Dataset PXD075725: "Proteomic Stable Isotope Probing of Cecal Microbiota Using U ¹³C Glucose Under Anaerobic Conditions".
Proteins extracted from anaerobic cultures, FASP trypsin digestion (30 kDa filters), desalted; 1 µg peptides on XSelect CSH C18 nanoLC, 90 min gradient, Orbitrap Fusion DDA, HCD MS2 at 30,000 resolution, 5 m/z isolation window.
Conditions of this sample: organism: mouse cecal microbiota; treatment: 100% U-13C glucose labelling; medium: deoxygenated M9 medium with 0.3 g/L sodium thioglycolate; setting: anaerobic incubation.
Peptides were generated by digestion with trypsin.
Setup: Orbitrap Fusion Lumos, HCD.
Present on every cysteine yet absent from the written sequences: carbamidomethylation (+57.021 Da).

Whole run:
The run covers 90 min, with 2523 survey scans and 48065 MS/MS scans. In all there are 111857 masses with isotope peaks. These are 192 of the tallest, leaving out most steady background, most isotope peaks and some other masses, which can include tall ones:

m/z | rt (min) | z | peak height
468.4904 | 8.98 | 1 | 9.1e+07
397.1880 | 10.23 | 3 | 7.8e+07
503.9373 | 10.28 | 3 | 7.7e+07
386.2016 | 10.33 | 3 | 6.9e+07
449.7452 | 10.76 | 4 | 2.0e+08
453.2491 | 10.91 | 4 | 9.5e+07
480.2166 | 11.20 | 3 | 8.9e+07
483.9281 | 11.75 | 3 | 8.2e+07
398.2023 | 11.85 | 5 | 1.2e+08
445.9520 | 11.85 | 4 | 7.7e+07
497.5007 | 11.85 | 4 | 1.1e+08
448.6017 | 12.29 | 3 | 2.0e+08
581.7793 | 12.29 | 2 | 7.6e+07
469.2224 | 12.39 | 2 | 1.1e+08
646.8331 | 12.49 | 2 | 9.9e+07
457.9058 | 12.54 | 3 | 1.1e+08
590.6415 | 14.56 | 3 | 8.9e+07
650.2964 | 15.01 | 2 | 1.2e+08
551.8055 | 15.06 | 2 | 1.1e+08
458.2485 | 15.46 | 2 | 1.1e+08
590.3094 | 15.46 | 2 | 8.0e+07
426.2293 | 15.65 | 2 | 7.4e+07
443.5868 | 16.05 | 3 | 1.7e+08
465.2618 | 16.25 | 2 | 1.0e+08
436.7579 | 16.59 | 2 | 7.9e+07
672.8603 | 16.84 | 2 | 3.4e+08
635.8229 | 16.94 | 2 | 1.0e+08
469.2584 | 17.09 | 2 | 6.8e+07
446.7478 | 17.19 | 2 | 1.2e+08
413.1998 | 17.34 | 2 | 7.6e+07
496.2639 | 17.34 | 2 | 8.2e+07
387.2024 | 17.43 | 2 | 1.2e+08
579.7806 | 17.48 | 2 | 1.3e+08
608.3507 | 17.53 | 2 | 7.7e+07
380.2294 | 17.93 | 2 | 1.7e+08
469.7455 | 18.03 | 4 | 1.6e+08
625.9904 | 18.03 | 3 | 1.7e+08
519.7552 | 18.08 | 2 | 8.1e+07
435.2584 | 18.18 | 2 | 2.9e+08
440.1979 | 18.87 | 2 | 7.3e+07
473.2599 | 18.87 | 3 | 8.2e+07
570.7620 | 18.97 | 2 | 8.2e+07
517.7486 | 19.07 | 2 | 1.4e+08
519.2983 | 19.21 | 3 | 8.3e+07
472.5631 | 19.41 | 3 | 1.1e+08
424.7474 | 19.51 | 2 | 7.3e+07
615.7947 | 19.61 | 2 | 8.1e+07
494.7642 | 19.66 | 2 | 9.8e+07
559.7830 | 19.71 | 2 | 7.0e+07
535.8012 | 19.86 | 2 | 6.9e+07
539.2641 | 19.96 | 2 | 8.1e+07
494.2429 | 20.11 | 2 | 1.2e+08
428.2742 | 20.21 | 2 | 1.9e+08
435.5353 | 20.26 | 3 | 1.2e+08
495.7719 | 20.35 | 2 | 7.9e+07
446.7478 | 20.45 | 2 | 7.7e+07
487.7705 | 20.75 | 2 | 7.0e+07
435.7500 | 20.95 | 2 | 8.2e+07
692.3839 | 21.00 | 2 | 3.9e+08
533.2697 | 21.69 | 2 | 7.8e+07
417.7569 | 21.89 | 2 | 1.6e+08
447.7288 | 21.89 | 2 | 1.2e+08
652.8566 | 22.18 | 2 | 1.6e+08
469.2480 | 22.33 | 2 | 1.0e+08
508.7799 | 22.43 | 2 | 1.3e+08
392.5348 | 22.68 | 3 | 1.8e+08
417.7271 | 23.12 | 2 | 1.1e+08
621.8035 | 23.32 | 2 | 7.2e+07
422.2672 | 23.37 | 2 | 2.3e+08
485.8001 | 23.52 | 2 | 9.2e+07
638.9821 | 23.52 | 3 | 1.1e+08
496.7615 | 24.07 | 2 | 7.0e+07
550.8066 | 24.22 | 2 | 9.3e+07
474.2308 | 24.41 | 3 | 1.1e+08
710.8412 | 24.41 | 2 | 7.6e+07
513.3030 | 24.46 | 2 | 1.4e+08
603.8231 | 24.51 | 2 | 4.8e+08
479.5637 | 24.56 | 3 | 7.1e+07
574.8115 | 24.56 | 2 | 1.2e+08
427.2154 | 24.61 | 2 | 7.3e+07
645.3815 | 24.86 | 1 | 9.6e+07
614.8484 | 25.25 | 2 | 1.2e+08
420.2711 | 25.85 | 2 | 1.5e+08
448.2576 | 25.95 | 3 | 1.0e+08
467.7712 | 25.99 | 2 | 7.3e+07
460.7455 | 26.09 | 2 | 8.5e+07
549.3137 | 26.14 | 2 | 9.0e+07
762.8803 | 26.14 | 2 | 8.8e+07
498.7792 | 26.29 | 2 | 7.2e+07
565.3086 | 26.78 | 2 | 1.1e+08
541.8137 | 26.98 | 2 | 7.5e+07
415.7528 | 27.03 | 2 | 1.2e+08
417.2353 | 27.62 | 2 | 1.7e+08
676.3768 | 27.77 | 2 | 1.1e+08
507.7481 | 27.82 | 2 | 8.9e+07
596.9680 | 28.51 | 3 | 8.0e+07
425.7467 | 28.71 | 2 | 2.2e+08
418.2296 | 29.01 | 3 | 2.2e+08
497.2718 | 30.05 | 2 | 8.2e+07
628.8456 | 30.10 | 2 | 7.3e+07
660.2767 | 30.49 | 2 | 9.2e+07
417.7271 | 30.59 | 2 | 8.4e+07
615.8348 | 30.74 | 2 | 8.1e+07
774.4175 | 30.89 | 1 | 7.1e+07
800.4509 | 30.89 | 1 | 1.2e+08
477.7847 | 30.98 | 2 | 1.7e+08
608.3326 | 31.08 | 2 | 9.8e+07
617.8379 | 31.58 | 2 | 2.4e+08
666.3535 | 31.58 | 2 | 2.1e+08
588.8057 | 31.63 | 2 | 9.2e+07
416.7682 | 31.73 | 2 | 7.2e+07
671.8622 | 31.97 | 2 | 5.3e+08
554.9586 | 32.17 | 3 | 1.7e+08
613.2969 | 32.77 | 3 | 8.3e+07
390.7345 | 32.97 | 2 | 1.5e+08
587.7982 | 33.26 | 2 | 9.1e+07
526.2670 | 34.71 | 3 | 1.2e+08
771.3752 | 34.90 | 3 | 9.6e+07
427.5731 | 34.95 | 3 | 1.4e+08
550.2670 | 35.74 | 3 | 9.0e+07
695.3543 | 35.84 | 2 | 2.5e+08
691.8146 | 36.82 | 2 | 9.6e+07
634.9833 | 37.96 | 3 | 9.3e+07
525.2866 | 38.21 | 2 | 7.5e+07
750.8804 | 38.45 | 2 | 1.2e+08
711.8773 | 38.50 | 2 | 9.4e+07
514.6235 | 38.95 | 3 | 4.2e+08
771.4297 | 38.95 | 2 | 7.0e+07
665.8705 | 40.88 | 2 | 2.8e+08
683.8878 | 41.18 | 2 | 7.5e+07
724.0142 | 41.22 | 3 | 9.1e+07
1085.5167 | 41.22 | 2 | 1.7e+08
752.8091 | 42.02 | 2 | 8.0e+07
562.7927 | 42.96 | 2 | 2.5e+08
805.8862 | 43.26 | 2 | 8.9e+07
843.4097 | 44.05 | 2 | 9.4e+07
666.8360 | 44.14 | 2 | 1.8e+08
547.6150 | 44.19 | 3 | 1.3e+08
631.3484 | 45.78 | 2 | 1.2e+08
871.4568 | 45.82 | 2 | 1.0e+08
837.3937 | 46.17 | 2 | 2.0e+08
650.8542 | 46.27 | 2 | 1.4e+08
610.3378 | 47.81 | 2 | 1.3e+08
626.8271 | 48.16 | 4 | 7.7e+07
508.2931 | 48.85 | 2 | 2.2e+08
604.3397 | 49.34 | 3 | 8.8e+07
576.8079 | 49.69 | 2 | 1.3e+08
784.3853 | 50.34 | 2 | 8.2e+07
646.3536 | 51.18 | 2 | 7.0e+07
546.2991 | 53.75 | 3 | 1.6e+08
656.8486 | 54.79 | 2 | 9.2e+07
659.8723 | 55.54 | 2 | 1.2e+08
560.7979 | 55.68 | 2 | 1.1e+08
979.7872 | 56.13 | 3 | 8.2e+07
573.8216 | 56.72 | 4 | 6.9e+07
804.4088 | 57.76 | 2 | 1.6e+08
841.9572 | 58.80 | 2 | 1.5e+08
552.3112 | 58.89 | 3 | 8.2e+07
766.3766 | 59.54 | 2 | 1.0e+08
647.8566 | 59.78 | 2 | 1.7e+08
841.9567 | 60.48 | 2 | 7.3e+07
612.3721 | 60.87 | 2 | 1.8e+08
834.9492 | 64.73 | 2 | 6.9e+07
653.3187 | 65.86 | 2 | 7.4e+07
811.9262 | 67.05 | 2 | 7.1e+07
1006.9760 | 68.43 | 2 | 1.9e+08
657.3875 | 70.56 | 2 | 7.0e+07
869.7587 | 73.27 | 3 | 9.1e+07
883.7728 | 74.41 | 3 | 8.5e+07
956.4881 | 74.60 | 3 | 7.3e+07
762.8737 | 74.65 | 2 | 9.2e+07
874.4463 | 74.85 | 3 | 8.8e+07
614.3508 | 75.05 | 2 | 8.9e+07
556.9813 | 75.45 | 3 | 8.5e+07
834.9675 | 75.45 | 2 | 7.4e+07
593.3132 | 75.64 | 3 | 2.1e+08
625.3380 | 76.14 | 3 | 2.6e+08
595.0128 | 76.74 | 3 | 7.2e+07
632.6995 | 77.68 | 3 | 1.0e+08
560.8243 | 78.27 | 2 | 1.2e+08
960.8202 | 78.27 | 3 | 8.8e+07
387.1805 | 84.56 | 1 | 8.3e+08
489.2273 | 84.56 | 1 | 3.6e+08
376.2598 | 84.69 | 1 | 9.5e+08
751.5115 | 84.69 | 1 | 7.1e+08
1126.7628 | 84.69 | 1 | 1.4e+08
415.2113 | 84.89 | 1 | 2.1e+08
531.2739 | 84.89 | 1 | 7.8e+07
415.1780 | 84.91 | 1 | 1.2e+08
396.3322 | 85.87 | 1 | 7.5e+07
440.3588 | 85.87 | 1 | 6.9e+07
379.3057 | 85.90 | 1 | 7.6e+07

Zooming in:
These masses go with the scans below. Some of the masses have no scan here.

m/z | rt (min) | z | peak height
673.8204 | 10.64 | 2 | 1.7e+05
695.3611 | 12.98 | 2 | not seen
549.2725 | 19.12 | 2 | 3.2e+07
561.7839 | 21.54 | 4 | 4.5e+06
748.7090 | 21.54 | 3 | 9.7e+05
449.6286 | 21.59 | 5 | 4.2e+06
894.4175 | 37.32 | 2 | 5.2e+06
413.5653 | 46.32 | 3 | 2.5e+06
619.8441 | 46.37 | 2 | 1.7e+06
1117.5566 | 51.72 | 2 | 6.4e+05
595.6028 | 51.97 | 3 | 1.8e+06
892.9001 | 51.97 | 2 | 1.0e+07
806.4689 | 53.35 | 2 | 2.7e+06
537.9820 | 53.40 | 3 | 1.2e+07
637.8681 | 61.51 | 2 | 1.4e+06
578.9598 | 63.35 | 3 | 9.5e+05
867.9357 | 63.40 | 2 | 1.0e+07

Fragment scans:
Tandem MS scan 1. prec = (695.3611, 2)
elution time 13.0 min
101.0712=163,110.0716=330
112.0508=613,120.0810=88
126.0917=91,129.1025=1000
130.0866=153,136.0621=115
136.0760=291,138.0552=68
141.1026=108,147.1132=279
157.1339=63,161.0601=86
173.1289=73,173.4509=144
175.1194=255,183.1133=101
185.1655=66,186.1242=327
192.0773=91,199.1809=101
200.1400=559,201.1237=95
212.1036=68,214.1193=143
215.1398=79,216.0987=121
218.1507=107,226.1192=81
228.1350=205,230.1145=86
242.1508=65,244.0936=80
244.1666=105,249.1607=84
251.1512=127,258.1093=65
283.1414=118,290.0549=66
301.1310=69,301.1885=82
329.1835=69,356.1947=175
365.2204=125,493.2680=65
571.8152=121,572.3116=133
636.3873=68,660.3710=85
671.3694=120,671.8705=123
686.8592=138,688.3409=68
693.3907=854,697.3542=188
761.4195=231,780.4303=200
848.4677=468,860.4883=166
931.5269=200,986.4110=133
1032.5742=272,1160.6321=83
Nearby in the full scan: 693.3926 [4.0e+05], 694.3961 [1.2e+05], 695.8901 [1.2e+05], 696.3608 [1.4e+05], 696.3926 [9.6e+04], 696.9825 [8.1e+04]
Peak labels: nothing assigned
Possible sequences: unassigned

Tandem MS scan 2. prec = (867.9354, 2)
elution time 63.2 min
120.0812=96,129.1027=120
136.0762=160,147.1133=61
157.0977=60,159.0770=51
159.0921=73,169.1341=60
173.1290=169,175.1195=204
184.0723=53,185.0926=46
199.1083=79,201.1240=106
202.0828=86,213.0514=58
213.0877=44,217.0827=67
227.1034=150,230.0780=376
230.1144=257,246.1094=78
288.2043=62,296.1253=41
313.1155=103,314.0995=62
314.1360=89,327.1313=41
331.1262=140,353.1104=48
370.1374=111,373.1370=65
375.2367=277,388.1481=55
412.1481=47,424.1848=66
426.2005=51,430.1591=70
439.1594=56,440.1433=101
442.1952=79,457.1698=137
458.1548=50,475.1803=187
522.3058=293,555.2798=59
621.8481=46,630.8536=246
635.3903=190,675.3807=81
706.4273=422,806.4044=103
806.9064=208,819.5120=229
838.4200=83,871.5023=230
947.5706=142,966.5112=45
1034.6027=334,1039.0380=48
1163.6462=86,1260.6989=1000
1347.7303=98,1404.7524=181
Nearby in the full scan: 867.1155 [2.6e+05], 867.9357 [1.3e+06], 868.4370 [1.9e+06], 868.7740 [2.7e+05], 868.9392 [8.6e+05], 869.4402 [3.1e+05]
Peak labels: 175.1195 = y1, 288.2043 = y2, 375.2367 = y3, 522.3058 = y4, 635.3903 = y5, 706.4273 = y6, 819.5120 = y7, 947.5706 = y8, 1034.6027 = y9, 1163.6462 = y10, 1260.6989 = y11, 630.8536 = y11(2+), 1347.7303 = y12, 1404.7524 = y13, 230.0780 = b2, 331.1262 = b3, 388.1481 = b4, 475.1803 = b5, 621.8481 = y11-H2O(2+), 213.0514 = b2-NH3, 313.1155 = b3-H2O, 314.0995 = b3-NH3, 370.1374 = b4-H2O, 457.1698 = b5-H2O, 458.1548 = b5-NH3, 202.0828 = a2, 157.0977 = internal SP-CO, 159.0770 = internal TG, 173.1290 = internal SI-CO, 185.0926 = internal SP, 199.1083 = internal PE-CO, 201.1240 = internal SI, 217.0827 = internal DT, 227.1034 = internal PE, 246.1094 = internal TGS, 296.1253 = internal SPE-H2O, 314.1360 = internal SPE, 442.1952 = internal PESQ, 555.2798 = internal PESQI, 120.0812 = immonium F
Possible sequences:
1) NDTGSPESQIALFSIR | 0.99

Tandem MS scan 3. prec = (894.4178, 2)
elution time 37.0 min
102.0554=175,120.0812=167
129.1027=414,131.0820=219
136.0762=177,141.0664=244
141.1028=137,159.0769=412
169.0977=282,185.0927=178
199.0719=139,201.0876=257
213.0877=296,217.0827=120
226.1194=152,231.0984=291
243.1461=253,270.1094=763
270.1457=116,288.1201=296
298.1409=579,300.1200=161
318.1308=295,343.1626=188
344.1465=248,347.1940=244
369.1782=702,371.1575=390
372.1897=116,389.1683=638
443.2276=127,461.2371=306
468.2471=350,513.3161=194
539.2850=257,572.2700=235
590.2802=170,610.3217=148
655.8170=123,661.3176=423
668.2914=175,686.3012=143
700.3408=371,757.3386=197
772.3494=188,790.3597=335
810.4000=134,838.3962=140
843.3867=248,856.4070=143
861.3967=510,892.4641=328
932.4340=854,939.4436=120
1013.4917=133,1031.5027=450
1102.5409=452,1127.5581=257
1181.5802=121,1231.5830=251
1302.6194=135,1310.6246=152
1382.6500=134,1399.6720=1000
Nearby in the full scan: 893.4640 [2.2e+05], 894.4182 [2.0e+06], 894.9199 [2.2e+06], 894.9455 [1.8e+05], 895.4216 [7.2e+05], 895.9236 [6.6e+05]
Peak labels: 347.1940 = y3, 461.2371 = y4, 590.2802 = y5, 661.3176 = y6, 790.3597 = y7, 861.3967 = y8, 932.4340 = y9, 1031.5027 = y10, 1102.5409 = y11, 1231.5830 = y12, 1302.6194 = y13, 1399.6720 = y14, 700.3408 = y14(2+), 159.0769 = b2, 288.1201 = b3, 389.1683 = b4, 686.3012 = b7, 757.3386 = b8, 856.4070 = b9, 201.0876 = y2-H2O, 443.2276 = y4-H2O, 572.2700 = y5-H2O, 772.3494 = y7-H2O, 843.3867 = y8-H2O, 1013.4917 = y10-H2O, 1382.6500 = y14-NH3, 141.0664 = b2-H2O, 270.1094 = b3-H2O, 371.1575 = b4-H2O, 668.2914 = b7-H2O, 838.3962 = b9-H2O, 131.0820 = a2, 141.1028 = internal PA-CO, 169.0977 = internal PA, 199.0719 = internal SE-H2O, 213.0877 = internal ET-H2O, 217.0827 = internal SE, 231.0984 = internal ET, 243.1461 = internal NK, 270.1457 = internal TPA, 298.1409 = internal PAE, 300.1200 = internal SET-H2O, 318.1308 = internal SET, 343.1626 = internal AAEA, 369.1782 = internal PAEA, 372.1897 = internal ENK, 468.2471 = internal PAEAV, 539.2850 = internal PAEAVA, 102.0554 = immonium E
Possible sequences:
1) ASETPAEAVAAEAENKEA | 0.99

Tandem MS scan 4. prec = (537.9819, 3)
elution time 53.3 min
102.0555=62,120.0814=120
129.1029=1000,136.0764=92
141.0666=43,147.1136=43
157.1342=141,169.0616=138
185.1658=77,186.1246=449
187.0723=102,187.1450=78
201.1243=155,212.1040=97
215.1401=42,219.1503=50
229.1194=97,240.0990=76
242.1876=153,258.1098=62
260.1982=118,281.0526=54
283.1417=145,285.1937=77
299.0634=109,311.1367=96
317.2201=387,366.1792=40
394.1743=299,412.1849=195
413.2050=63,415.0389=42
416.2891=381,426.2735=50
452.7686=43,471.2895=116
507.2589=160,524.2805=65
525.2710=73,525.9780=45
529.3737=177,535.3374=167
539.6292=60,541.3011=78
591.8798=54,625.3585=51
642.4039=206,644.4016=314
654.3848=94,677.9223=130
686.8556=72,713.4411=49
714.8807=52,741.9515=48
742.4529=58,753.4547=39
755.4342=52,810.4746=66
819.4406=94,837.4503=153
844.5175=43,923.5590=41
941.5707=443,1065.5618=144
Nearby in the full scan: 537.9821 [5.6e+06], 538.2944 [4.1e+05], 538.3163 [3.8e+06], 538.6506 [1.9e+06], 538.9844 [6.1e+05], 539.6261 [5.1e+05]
Peak labels: 260.1982 = y2, 317.2201 = y3, 416.2891 = y4, 529.3737 = y5, 644.4016 = y6, 844.5175 = y8, 941.5707 = y9, 471.2895 = y9(2+), 535.3374 = y10(2+), 591.8798 = y11(2+), 642.4039 = y12(2+), 677.9223 = y13(2+), 713.4411 = y14(2+), 741.9515 = y15(2+), 187.0723 = b2, 258.1098 = b3, 242.1876 = y2-H2O, 923.5590 = y9-H2O, 169.0616 = b2-H2O, 240.0990 = b3-H2O, 311.1367 = b4-H2O, 412.1849 = b5-H2O, 525.2710 = b6-H2O, 837.4503 = b9-H2O, 1065.5618 = b11-H2O, 102.0555 = a1, 186.1246 = internal GK, 187.1450 = internal TL-CO, 201.1243 = internal SI, 215.1401 = internal TL, 229.1194 = internal ID, 285.1937 = internal VGK, 413.2050 = internal PSID, 426.2735 = internal LKPS, 625.3585 = internal PSIDLV, 742.4529 = y15(2+)+i
Possible sequences:
1) EGAATLKPSIDLVGKI | 0.99

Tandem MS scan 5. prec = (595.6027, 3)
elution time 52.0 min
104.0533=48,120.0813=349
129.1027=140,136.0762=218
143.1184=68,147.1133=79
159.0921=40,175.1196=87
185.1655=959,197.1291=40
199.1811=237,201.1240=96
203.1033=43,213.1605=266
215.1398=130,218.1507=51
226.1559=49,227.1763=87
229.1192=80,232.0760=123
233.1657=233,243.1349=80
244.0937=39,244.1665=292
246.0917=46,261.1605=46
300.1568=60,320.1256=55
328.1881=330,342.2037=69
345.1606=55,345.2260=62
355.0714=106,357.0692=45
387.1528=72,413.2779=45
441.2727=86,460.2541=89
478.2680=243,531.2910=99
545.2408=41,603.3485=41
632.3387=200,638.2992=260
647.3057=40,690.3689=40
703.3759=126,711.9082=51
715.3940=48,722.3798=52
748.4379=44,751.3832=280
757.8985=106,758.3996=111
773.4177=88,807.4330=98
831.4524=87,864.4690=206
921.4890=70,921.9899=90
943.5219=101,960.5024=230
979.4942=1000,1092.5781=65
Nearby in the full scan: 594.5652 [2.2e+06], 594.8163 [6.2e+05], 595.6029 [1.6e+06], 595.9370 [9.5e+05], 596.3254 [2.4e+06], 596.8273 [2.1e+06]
Peak labels: 175.1196 = y1, 345.2260 = y3, 460.2541 = y4, 531.2910 = y5, 632.3387 = y6, 703.3759 = y7, 232.0760 = b2, 345.1606 = b3, 545.2408 = b5, 104.0533 = immonium M, 136.0762 = immonium Y
Possible sequences:
1) ACIAEMYDQATADAVR | 0.90
Likely also present: VIDLLCPYAK/2 at m/z 596.33, with 147.1133 = y1, 213.1605 = b2, 218.1507 = y2, 328.1881 = b3, 441.2727 = b4, 478.2680 = y4, 638.2992 = y5, 751.3832 = y6, 864.4690 = y7, 979.4942 = y8, 1092.5781 = y9

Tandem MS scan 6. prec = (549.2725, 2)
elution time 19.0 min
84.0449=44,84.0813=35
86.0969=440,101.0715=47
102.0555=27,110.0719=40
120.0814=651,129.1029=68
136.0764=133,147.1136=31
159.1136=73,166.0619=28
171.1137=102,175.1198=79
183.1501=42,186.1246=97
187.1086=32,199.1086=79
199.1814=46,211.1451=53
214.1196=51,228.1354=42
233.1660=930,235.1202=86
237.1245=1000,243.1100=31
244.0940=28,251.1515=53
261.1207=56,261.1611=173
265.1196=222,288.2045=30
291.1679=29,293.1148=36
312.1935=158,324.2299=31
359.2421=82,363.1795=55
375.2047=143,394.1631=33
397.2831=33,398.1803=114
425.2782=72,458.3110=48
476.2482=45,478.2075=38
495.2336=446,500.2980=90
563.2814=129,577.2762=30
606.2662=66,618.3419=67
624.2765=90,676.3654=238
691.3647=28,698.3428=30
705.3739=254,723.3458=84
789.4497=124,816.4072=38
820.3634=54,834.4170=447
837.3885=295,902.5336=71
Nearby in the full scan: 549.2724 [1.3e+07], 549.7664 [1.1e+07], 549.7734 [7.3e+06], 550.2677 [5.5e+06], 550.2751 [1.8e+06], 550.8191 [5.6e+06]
Peak labels: 261.1207 = y2, 398.1803 = y3, 495.2336 = y4, 624.2765 = y5, 723.3458 = y6, 837.3885 = y7, 261.1611 = b2, 375.2047 = b3, 243.1100 = y2-H2O, 244.0940 = y2-NH3, 478.2075 = y4-NH3, 606.2662 = y5-H2O, 820.3634 = y7-NH3, 233.1660 = a2, 186.1246 = internal NV-CO, 214.1196 = internal NV, 228.1354 = internal IN, 235.1202 = internal PH, 363.1795 = internal PHQ, 84.0449 = immonium E-H2O, 86.0969 = immonium L/I, 101.0715 = immonium Q, 102.0555 = immonium E, 110.0719 = immonium H, 120.0814 = immonium F
Possible sequences:
1) FINVEPHQN | 0.99

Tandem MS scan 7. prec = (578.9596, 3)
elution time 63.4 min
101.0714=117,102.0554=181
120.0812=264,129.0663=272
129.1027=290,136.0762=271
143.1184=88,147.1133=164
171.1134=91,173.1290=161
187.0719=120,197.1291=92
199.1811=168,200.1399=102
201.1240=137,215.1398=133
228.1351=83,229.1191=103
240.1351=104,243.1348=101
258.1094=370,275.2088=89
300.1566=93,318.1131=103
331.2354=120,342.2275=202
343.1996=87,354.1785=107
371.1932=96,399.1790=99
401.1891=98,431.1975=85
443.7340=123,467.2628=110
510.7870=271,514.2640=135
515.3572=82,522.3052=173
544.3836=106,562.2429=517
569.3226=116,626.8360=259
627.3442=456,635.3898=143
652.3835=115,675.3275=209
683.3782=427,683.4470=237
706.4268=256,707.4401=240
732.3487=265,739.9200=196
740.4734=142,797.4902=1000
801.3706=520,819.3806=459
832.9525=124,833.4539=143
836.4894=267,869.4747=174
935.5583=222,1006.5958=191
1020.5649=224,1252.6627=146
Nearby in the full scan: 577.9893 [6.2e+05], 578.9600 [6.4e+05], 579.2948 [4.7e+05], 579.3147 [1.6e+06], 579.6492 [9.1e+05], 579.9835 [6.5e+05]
The same neutral mass as scan 2, in a different charge state and at about the same time. Shared peaks include scan 2's y4, y5 and y6.
Peak labels: 522.3052 = y4, 635.3898 = y5, 706.4268 = y6, 101.0714 = immonium Q, 102.0554 = immonium E, 120.0812 = immonium F
Possible sequences:
1) NDTGSPESQIALFSIR | 0.60
Likely also present: AGEIIDMAVEYGIVKK/3 at m/z 579.31, with 129.0663 = b2, 147.1133 = y1, 258.1094 = b3, 275.2088 = y2, 371.1932 = b4, 544.3836 = y5, 707.4401 = y6, 836.4894 = y7, 935.5583 = y8, 1006.5958 = y9, 1252.6627 = y11

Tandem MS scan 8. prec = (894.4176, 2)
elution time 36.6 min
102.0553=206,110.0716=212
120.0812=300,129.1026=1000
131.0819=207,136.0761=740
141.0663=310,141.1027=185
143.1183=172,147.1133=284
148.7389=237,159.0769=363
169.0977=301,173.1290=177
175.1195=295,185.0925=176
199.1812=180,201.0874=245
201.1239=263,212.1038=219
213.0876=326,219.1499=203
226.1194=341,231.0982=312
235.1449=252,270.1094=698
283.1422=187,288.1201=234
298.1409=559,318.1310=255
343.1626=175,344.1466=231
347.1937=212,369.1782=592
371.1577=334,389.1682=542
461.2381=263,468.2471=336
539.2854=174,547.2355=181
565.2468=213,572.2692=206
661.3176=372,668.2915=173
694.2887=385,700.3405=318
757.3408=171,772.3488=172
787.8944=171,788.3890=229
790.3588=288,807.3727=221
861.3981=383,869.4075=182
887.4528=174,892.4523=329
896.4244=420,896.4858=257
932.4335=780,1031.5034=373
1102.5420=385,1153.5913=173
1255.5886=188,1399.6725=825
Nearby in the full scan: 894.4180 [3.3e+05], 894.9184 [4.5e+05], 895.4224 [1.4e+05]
The same precursor as scan 3 and at about the same time. Recurring here: scan 3's y6, y7, y8, y9, y10, y11, y14 and y14(2+).
Peak labels: 347.1937 = y3, 461.2381 = y4, 661.3176 = y6, 790.3588 = y7, 861.3981 = y8, 932.4335 = y9, 1031.5034 = y10, 1102.5420 = y11, 1399.6725 = y14, 700.3405 = y14(2+), 159.0769 = b2, 288.1201 = b3, 389.1682 = b4, 757.3408 = b8, 201.0874 = y2-H2O, 572.2692 = y5-H2O, 772.3488 = y7-H2O, 141.0663 = b2-H2O, 270.1094 = b3-H2O, 371.1577 = b4-H2O, 668.2915 = b7-H2O, 131.0819 = a2, 298.1409 = internal PAE, 318.1310 = internal SET, 343.1626 = internal AAEA, 369.1782 = internal PAEA, 468.2471 = internal PAEAV, 539.2854 = internal PAEAVA, 102.0553 = immonium E
Possible sequences:
1) ASETPAEAVAAEAENKEA | 0.99

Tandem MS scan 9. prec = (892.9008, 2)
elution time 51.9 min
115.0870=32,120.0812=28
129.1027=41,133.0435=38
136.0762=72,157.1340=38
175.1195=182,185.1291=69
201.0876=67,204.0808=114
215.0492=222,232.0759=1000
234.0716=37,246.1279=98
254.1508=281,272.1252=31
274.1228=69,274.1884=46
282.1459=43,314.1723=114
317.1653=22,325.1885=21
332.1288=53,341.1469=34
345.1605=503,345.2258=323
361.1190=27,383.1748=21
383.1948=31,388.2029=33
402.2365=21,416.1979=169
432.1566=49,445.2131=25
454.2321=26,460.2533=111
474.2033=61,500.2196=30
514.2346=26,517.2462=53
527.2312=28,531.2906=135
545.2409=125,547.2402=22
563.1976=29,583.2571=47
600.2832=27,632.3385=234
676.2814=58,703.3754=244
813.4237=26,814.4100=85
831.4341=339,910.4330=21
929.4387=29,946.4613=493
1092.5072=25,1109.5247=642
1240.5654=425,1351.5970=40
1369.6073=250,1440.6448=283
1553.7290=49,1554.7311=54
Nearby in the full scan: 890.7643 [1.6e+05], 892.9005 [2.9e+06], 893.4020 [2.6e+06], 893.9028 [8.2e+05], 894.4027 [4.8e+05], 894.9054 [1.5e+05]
The same neutral mass as scan 5, at another charge and at about the same time. The peaks in common include scan 5's b3, b5, y1, y3, y4, y5, y6 and y7.
Peak labels: 175.1195 = y1, 274.1884 = y2, 345.2258 = y3, 460.2533 = y4, 531.2906 = y5, 632.3385 = y6, 703.3754 = y7, 831.4341 = y8, 946.4613 = y9, 1109.5247 = y10, 1240.5654 = y11, 1369.6073 = y12, 1440.6448 = y13, 1553.7290 = y14, 232.0759 = b2, 345.1605 = b3, 416.1979 = b4, 545.2409 = b5, 676.2814 = b6, 813.4237 = y8-H2O, 814.4100 = y8-NH3, 929.4387 = y9-NH3, 1092.5072 = y10-NH3, 1351.5970 = y12-H2O, 527.2312 = b5-H2O, 204.0808 = a2, 317.1653 = a3, 388.2029 = a4, 517.2462 = a5, 157.1340 = internal IA-CO, 185.1291 = internal IA, 201.0876 = internal AE, 246.1279 = internal CI-CO, 274.1228 = internal CI, 314.1723 = internal IAE, 332.1288 = internal AEM, 445.2131 = internal IAEM, 474.2033 = internal CIAE, 133.0435 = immonium C(cam), 136.0762 = immonium Y, 1554.7311 = y14+i
Possible sequences:
1) ACIAEMYDQATADAVR | 0.99

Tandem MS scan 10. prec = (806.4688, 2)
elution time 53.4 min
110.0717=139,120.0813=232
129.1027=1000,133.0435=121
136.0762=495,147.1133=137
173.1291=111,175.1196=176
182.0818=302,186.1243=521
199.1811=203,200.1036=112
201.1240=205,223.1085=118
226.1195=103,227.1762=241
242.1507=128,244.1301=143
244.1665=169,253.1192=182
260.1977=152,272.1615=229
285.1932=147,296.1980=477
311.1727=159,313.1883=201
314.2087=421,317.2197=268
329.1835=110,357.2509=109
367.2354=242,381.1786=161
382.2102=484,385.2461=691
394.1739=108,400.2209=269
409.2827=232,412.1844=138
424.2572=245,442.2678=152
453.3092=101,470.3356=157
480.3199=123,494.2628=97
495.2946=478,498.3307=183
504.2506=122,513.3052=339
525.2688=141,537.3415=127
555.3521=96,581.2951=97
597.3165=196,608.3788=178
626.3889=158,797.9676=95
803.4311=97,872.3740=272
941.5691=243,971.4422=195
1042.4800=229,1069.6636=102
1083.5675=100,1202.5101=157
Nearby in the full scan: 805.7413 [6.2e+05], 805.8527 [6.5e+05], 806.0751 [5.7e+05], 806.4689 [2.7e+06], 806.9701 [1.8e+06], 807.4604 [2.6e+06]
Same neutral mass as scan 4, at another charge and at about the same time. The peaks in common include that scan's y2, y3 and y9.
Peak labels: 260.1977 = y2, 317.2197 = y3, 941.5691 = y9, 1069.6636 = y10, 1083.5675 = b11, 626.3889 = y6-H2O, 412.1844 = b5-H2O, 525.2688 = b6-H2O
Possible sequences:
1) EGAATLKPSIDLVGKI | 0.90

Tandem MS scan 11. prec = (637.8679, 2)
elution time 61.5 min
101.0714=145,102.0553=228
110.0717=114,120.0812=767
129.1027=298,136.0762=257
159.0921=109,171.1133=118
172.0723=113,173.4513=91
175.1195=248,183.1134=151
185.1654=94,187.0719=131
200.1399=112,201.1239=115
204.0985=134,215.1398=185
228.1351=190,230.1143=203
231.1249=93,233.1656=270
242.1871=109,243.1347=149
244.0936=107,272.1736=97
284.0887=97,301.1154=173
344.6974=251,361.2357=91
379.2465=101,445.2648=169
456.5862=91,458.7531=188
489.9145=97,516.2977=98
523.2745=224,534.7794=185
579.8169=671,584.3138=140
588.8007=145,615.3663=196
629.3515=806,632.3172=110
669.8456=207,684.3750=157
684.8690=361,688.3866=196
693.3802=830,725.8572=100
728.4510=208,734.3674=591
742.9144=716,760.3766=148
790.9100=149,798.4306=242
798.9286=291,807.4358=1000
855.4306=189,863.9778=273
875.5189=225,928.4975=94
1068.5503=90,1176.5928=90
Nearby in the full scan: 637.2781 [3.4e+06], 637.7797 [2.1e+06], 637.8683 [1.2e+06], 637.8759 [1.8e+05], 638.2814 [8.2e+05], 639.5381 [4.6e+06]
Peak labels: 175.1195 = y1, 272.1736 = y2, 516.2977 = y4, 615.3663 = y5, 728.4510 = y6, 875.5189 = y7, 171.1133 = b2, 579.8169 = y10-NH3(2+), 629.3515 = p-NH3(2+), 101.0714 = immonium Q, 120.0812 = immonium F
Possible sequences:
1) VATQFIVMLPR | 0.99

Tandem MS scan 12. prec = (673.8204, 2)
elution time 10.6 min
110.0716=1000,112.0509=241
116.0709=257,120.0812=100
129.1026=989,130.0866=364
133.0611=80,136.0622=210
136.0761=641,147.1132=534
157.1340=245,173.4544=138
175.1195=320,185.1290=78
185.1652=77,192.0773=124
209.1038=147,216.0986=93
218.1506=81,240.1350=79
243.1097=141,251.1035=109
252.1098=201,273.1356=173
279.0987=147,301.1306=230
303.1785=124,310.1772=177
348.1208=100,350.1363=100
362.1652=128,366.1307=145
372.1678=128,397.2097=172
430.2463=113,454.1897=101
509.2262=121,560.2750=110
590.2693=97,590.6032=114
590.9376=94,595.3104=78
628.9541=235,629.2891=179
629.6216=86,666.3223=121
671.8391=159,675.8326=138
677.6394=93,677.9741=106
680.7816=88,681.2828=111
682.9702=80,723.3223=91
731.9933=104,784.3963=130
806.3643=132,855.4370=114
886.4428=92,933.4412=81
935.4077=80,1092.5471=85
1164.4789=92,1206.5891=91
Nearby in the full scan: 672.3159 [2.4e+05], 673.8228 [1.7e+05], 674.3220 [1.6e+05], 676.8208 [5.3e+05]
Peak labels: 147.1132 = y1, 218.1506 = y2, 784.3963 = y8, 855.4370 = y9, 129.1026 = y1-H2O, 130.0866 = y1-NH3, 666.3223 = y7-NH3, 629.2891 = y13-H2O(2+), 350.1363 = internal AYD, 110.0716 = immonium H, 136.0761 = immonium Y
Possible sequences:
1) AAYDAATAGEHAAK | 0.65

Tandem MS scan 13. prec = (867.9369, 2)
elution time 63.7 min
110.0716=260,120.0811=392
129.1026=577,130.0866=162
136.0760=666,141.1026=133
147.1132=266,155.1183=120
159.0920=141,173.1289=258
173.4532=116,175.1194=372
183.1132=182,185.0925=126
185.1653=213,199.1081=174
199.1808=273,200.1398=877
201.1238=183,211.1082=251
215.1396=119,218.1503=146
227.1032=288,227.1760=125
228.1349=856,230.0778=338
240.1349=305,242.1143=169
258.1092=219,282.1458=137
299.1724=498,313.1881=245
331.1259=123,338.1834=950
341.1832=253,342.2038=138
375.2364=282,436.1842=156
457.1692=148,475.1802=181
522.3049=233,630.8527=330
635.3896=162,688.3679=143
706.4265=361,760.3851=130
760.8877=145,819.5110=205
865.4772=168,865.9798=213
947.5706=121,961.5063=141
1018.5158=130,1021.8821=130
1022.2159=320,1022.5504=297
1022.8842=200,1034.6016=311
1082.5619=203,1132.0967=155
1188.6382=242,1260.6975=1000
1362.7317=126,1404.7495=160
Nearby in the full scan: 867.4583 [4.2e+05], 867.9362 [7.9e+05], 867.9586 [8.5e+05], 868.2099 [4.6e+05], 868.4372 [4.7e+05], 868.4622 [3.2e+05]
The same precursor as scan 2 and at about the same time. The peaks in common include scan 2's y5, y6, y7, y8, y9, y11, y11(2+) and y13.
Peak labels: 175.1194 = y1, 375.2364 = y3, 522.3049 = y4, 635.3896 = y5, 706.4265 = y6, 819.5110 = y7, 947.5706 = y8, 1034.6016 = y9, 1260.6975 = y11, 630.8527 = y11(2+), 1404.7495 = y13, 230.0778 = b2, 331.1259 = b3, 475.1802 = b5, 457.1692 = b5-H2O, 242.1143 = internal GSP, 313.1881 = internal QIA, 120.0811 = immonium F
Possible sequences:
1) NDTGSPESQIALFSIR | 0.99

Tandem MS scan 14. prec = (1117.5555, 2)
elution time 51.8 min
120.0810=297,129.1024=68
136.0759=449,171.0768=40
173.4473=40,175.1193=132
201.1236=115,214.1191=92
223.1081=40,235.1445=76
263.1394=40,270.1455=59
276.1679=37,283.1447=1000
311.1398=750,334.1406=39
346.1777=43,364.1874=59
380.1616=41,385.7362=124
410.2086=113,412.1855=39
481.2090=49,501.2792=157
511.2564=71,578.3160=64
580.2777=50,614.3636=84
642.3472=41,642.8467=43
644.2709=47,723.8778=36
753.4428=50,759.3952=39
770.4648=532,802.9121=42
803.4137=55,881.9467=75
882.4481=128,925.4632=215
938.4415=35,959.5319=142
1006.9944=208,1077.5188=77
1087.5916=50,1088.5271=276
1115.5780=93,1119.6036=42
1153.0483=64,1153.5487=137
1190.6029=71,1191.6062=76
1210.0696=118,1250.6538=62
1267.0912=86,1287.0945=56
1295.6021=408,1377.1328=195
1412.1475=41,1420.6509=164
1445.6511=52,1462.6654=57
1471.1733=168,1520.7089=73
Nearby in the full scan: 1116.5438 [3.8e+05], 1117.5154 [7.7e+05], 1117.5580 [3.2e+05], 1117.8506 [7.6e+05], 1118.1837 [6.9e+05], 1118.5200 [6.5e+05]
Peak labels: 1077.5188 = y11, 1190.6029 = y12, 214.1191 = b2, 129.1024 = y1-H2O, 1191.6062 = y12+i
Possible sequences:
1) VNISSANMNIINTDANGASSIK | 0.60
Likely also present: FYVTSYGNNEYYSGTSAYQGNVDLRPGTAR/3 at m/z 1117.52, with 175.1193 = y1, 311.1398 = b2, 410.2086 = b3, 501.2792 = y5, 511.2564 = b4, 770.4648 = y7

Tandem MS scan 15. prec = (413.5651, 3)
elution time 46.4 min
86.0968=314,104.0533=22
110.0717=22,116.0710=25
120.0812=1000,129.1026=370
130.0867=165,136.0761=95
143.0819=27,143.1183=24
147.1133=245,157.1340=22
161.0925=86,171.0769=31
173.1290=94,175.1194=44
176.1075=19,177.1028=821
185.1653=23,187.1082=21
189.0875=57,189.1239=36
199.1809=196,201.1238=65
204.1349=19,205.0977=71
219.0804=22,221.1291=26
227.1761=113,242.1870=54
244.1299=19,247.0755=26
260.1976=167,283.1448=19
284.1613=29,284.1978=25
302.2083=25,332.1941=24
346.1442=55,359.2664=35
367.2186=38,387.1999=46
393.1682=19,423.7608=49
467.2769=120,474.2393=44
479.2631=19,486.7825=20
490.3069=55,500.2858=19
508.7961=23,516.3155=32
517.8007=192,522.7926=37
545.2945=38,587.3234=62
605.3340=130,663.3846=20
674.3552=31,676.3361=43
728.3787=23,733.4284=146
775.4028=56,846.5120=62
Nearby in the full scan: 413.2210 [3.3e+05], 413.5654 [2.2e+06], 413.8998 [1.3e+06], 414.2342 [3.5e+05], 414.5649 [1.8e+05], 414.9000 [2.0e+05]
Peak labels: 147.1133 = y1, 260.1976 = y2, 359.2664 = y3, 490.3069 = y4, 605.3340 = y5, 733.4284 = y6, 367.2186 = y6(2+), 846.5120 = y7, 423.7608 = y7(2+), 467.2769 = y8(2+), 517.8007 = y9(2+), 205.0977 = b2, 129.1026 = y1-H2O, 130.0867 = y1-NH3, 242.1870 = y2-H2O, 587.3234 = y5-H2O, 508.7961 = y9-H2O(2+), 177.1028 = a2, 161.0925 = internal TS-CO, 171.0769 = internal TS-H2O, 173.1290 = internal SL-CO, 189.0875 = internal TS, 201.1238 = internal SL, 219.0804 = internal DM-CO, 244.1299 = internal KD, 247.0755 = internal DM, 346.1442 = internal DMV, 474.2393 = internal KDMV, 86.0968 = immonium L/I, 104.0533 = immonium M, 120.0812 = immonium F
Possible sequences:
1) GFTSLKDMVLK | 0.99

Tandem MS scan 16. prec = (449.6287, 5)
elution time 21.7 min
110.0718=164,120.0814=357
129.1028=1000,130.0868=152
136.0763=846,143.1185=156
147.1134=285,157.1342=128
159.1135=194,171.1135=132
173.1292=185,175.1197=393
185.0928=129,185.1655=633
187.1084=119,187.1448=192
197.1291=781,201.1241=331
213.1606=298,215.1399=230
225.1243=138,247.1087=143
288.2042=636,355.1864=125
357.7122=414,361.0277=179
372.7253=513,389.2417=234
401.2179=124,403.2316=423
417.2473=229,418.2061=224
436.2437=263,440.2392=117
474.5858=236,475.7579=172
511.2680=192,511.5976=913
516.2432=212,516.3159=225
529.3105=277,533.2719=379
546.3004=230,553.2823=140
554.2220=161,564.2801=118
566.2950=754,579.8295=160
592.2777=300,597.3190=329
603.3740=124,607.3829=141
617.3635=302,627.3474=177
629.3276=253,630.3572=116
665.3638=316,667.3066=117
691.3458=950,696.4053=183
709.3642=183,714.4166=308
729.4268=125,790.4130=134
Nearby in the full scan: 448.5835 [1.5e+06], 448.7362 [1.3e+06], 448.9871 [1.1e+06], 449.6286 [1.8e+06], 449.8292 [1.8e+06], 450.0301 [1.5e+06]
Peak labels: 147.1134 = y1, 529.3105 = y4, 630.3572 = y5, 729.4268 = y6, 201.1241 = b2, 667.3066 = b6, 129.1028 = y1-H2O, 130.0868 = y1-NH3, 173.1292 = a2, 110.0718 = immonium H, 136.0763 = immonium Y
Possible sequences:
1) ISHDDVVEYDDKVVTPERK | 0.90

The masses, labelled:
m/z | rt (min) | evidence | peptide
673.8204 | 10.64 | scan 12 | AAYDAATAGEHAAK (uncertain)
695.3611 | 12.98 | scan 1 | unlabelled
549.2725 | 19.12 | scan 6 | FINVEPHQN
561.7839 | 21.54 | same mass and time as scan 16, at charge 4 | ISHDDVVEYDDKVVTPERK
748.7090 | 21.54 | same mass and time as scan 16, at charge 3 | ISHDDVVEYDDKVVTPERK
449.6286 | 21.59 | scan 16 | ISHDDVVEYDDKVVTPERK
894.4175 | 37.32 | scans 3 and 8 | ASETPAEAVAAEAENKEA
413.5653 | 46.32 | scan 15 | GFTSLKDMVLK
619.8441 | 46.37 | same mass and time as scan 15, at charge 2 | GFTSLKDMVLK
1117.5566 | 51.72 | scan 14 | VNISSANMNIINTDANGASSIK (uncertain)
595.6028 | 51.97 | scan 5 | ACIAEMYDQATADAVR
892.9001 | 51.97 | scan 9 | ACIAEMYDQATADAVR
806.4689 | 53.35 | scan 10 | EGAATLKPSIDLVGKI
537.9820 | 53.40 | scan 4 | EGAATLKPSIDLVGKI
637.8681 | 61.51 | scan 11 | VATQFIVMLPR
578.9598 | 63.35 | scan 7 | NDTGSPESQIALFSIR (uncertain)
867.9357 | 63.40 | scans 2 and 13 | NDTGSPESQIALFSIR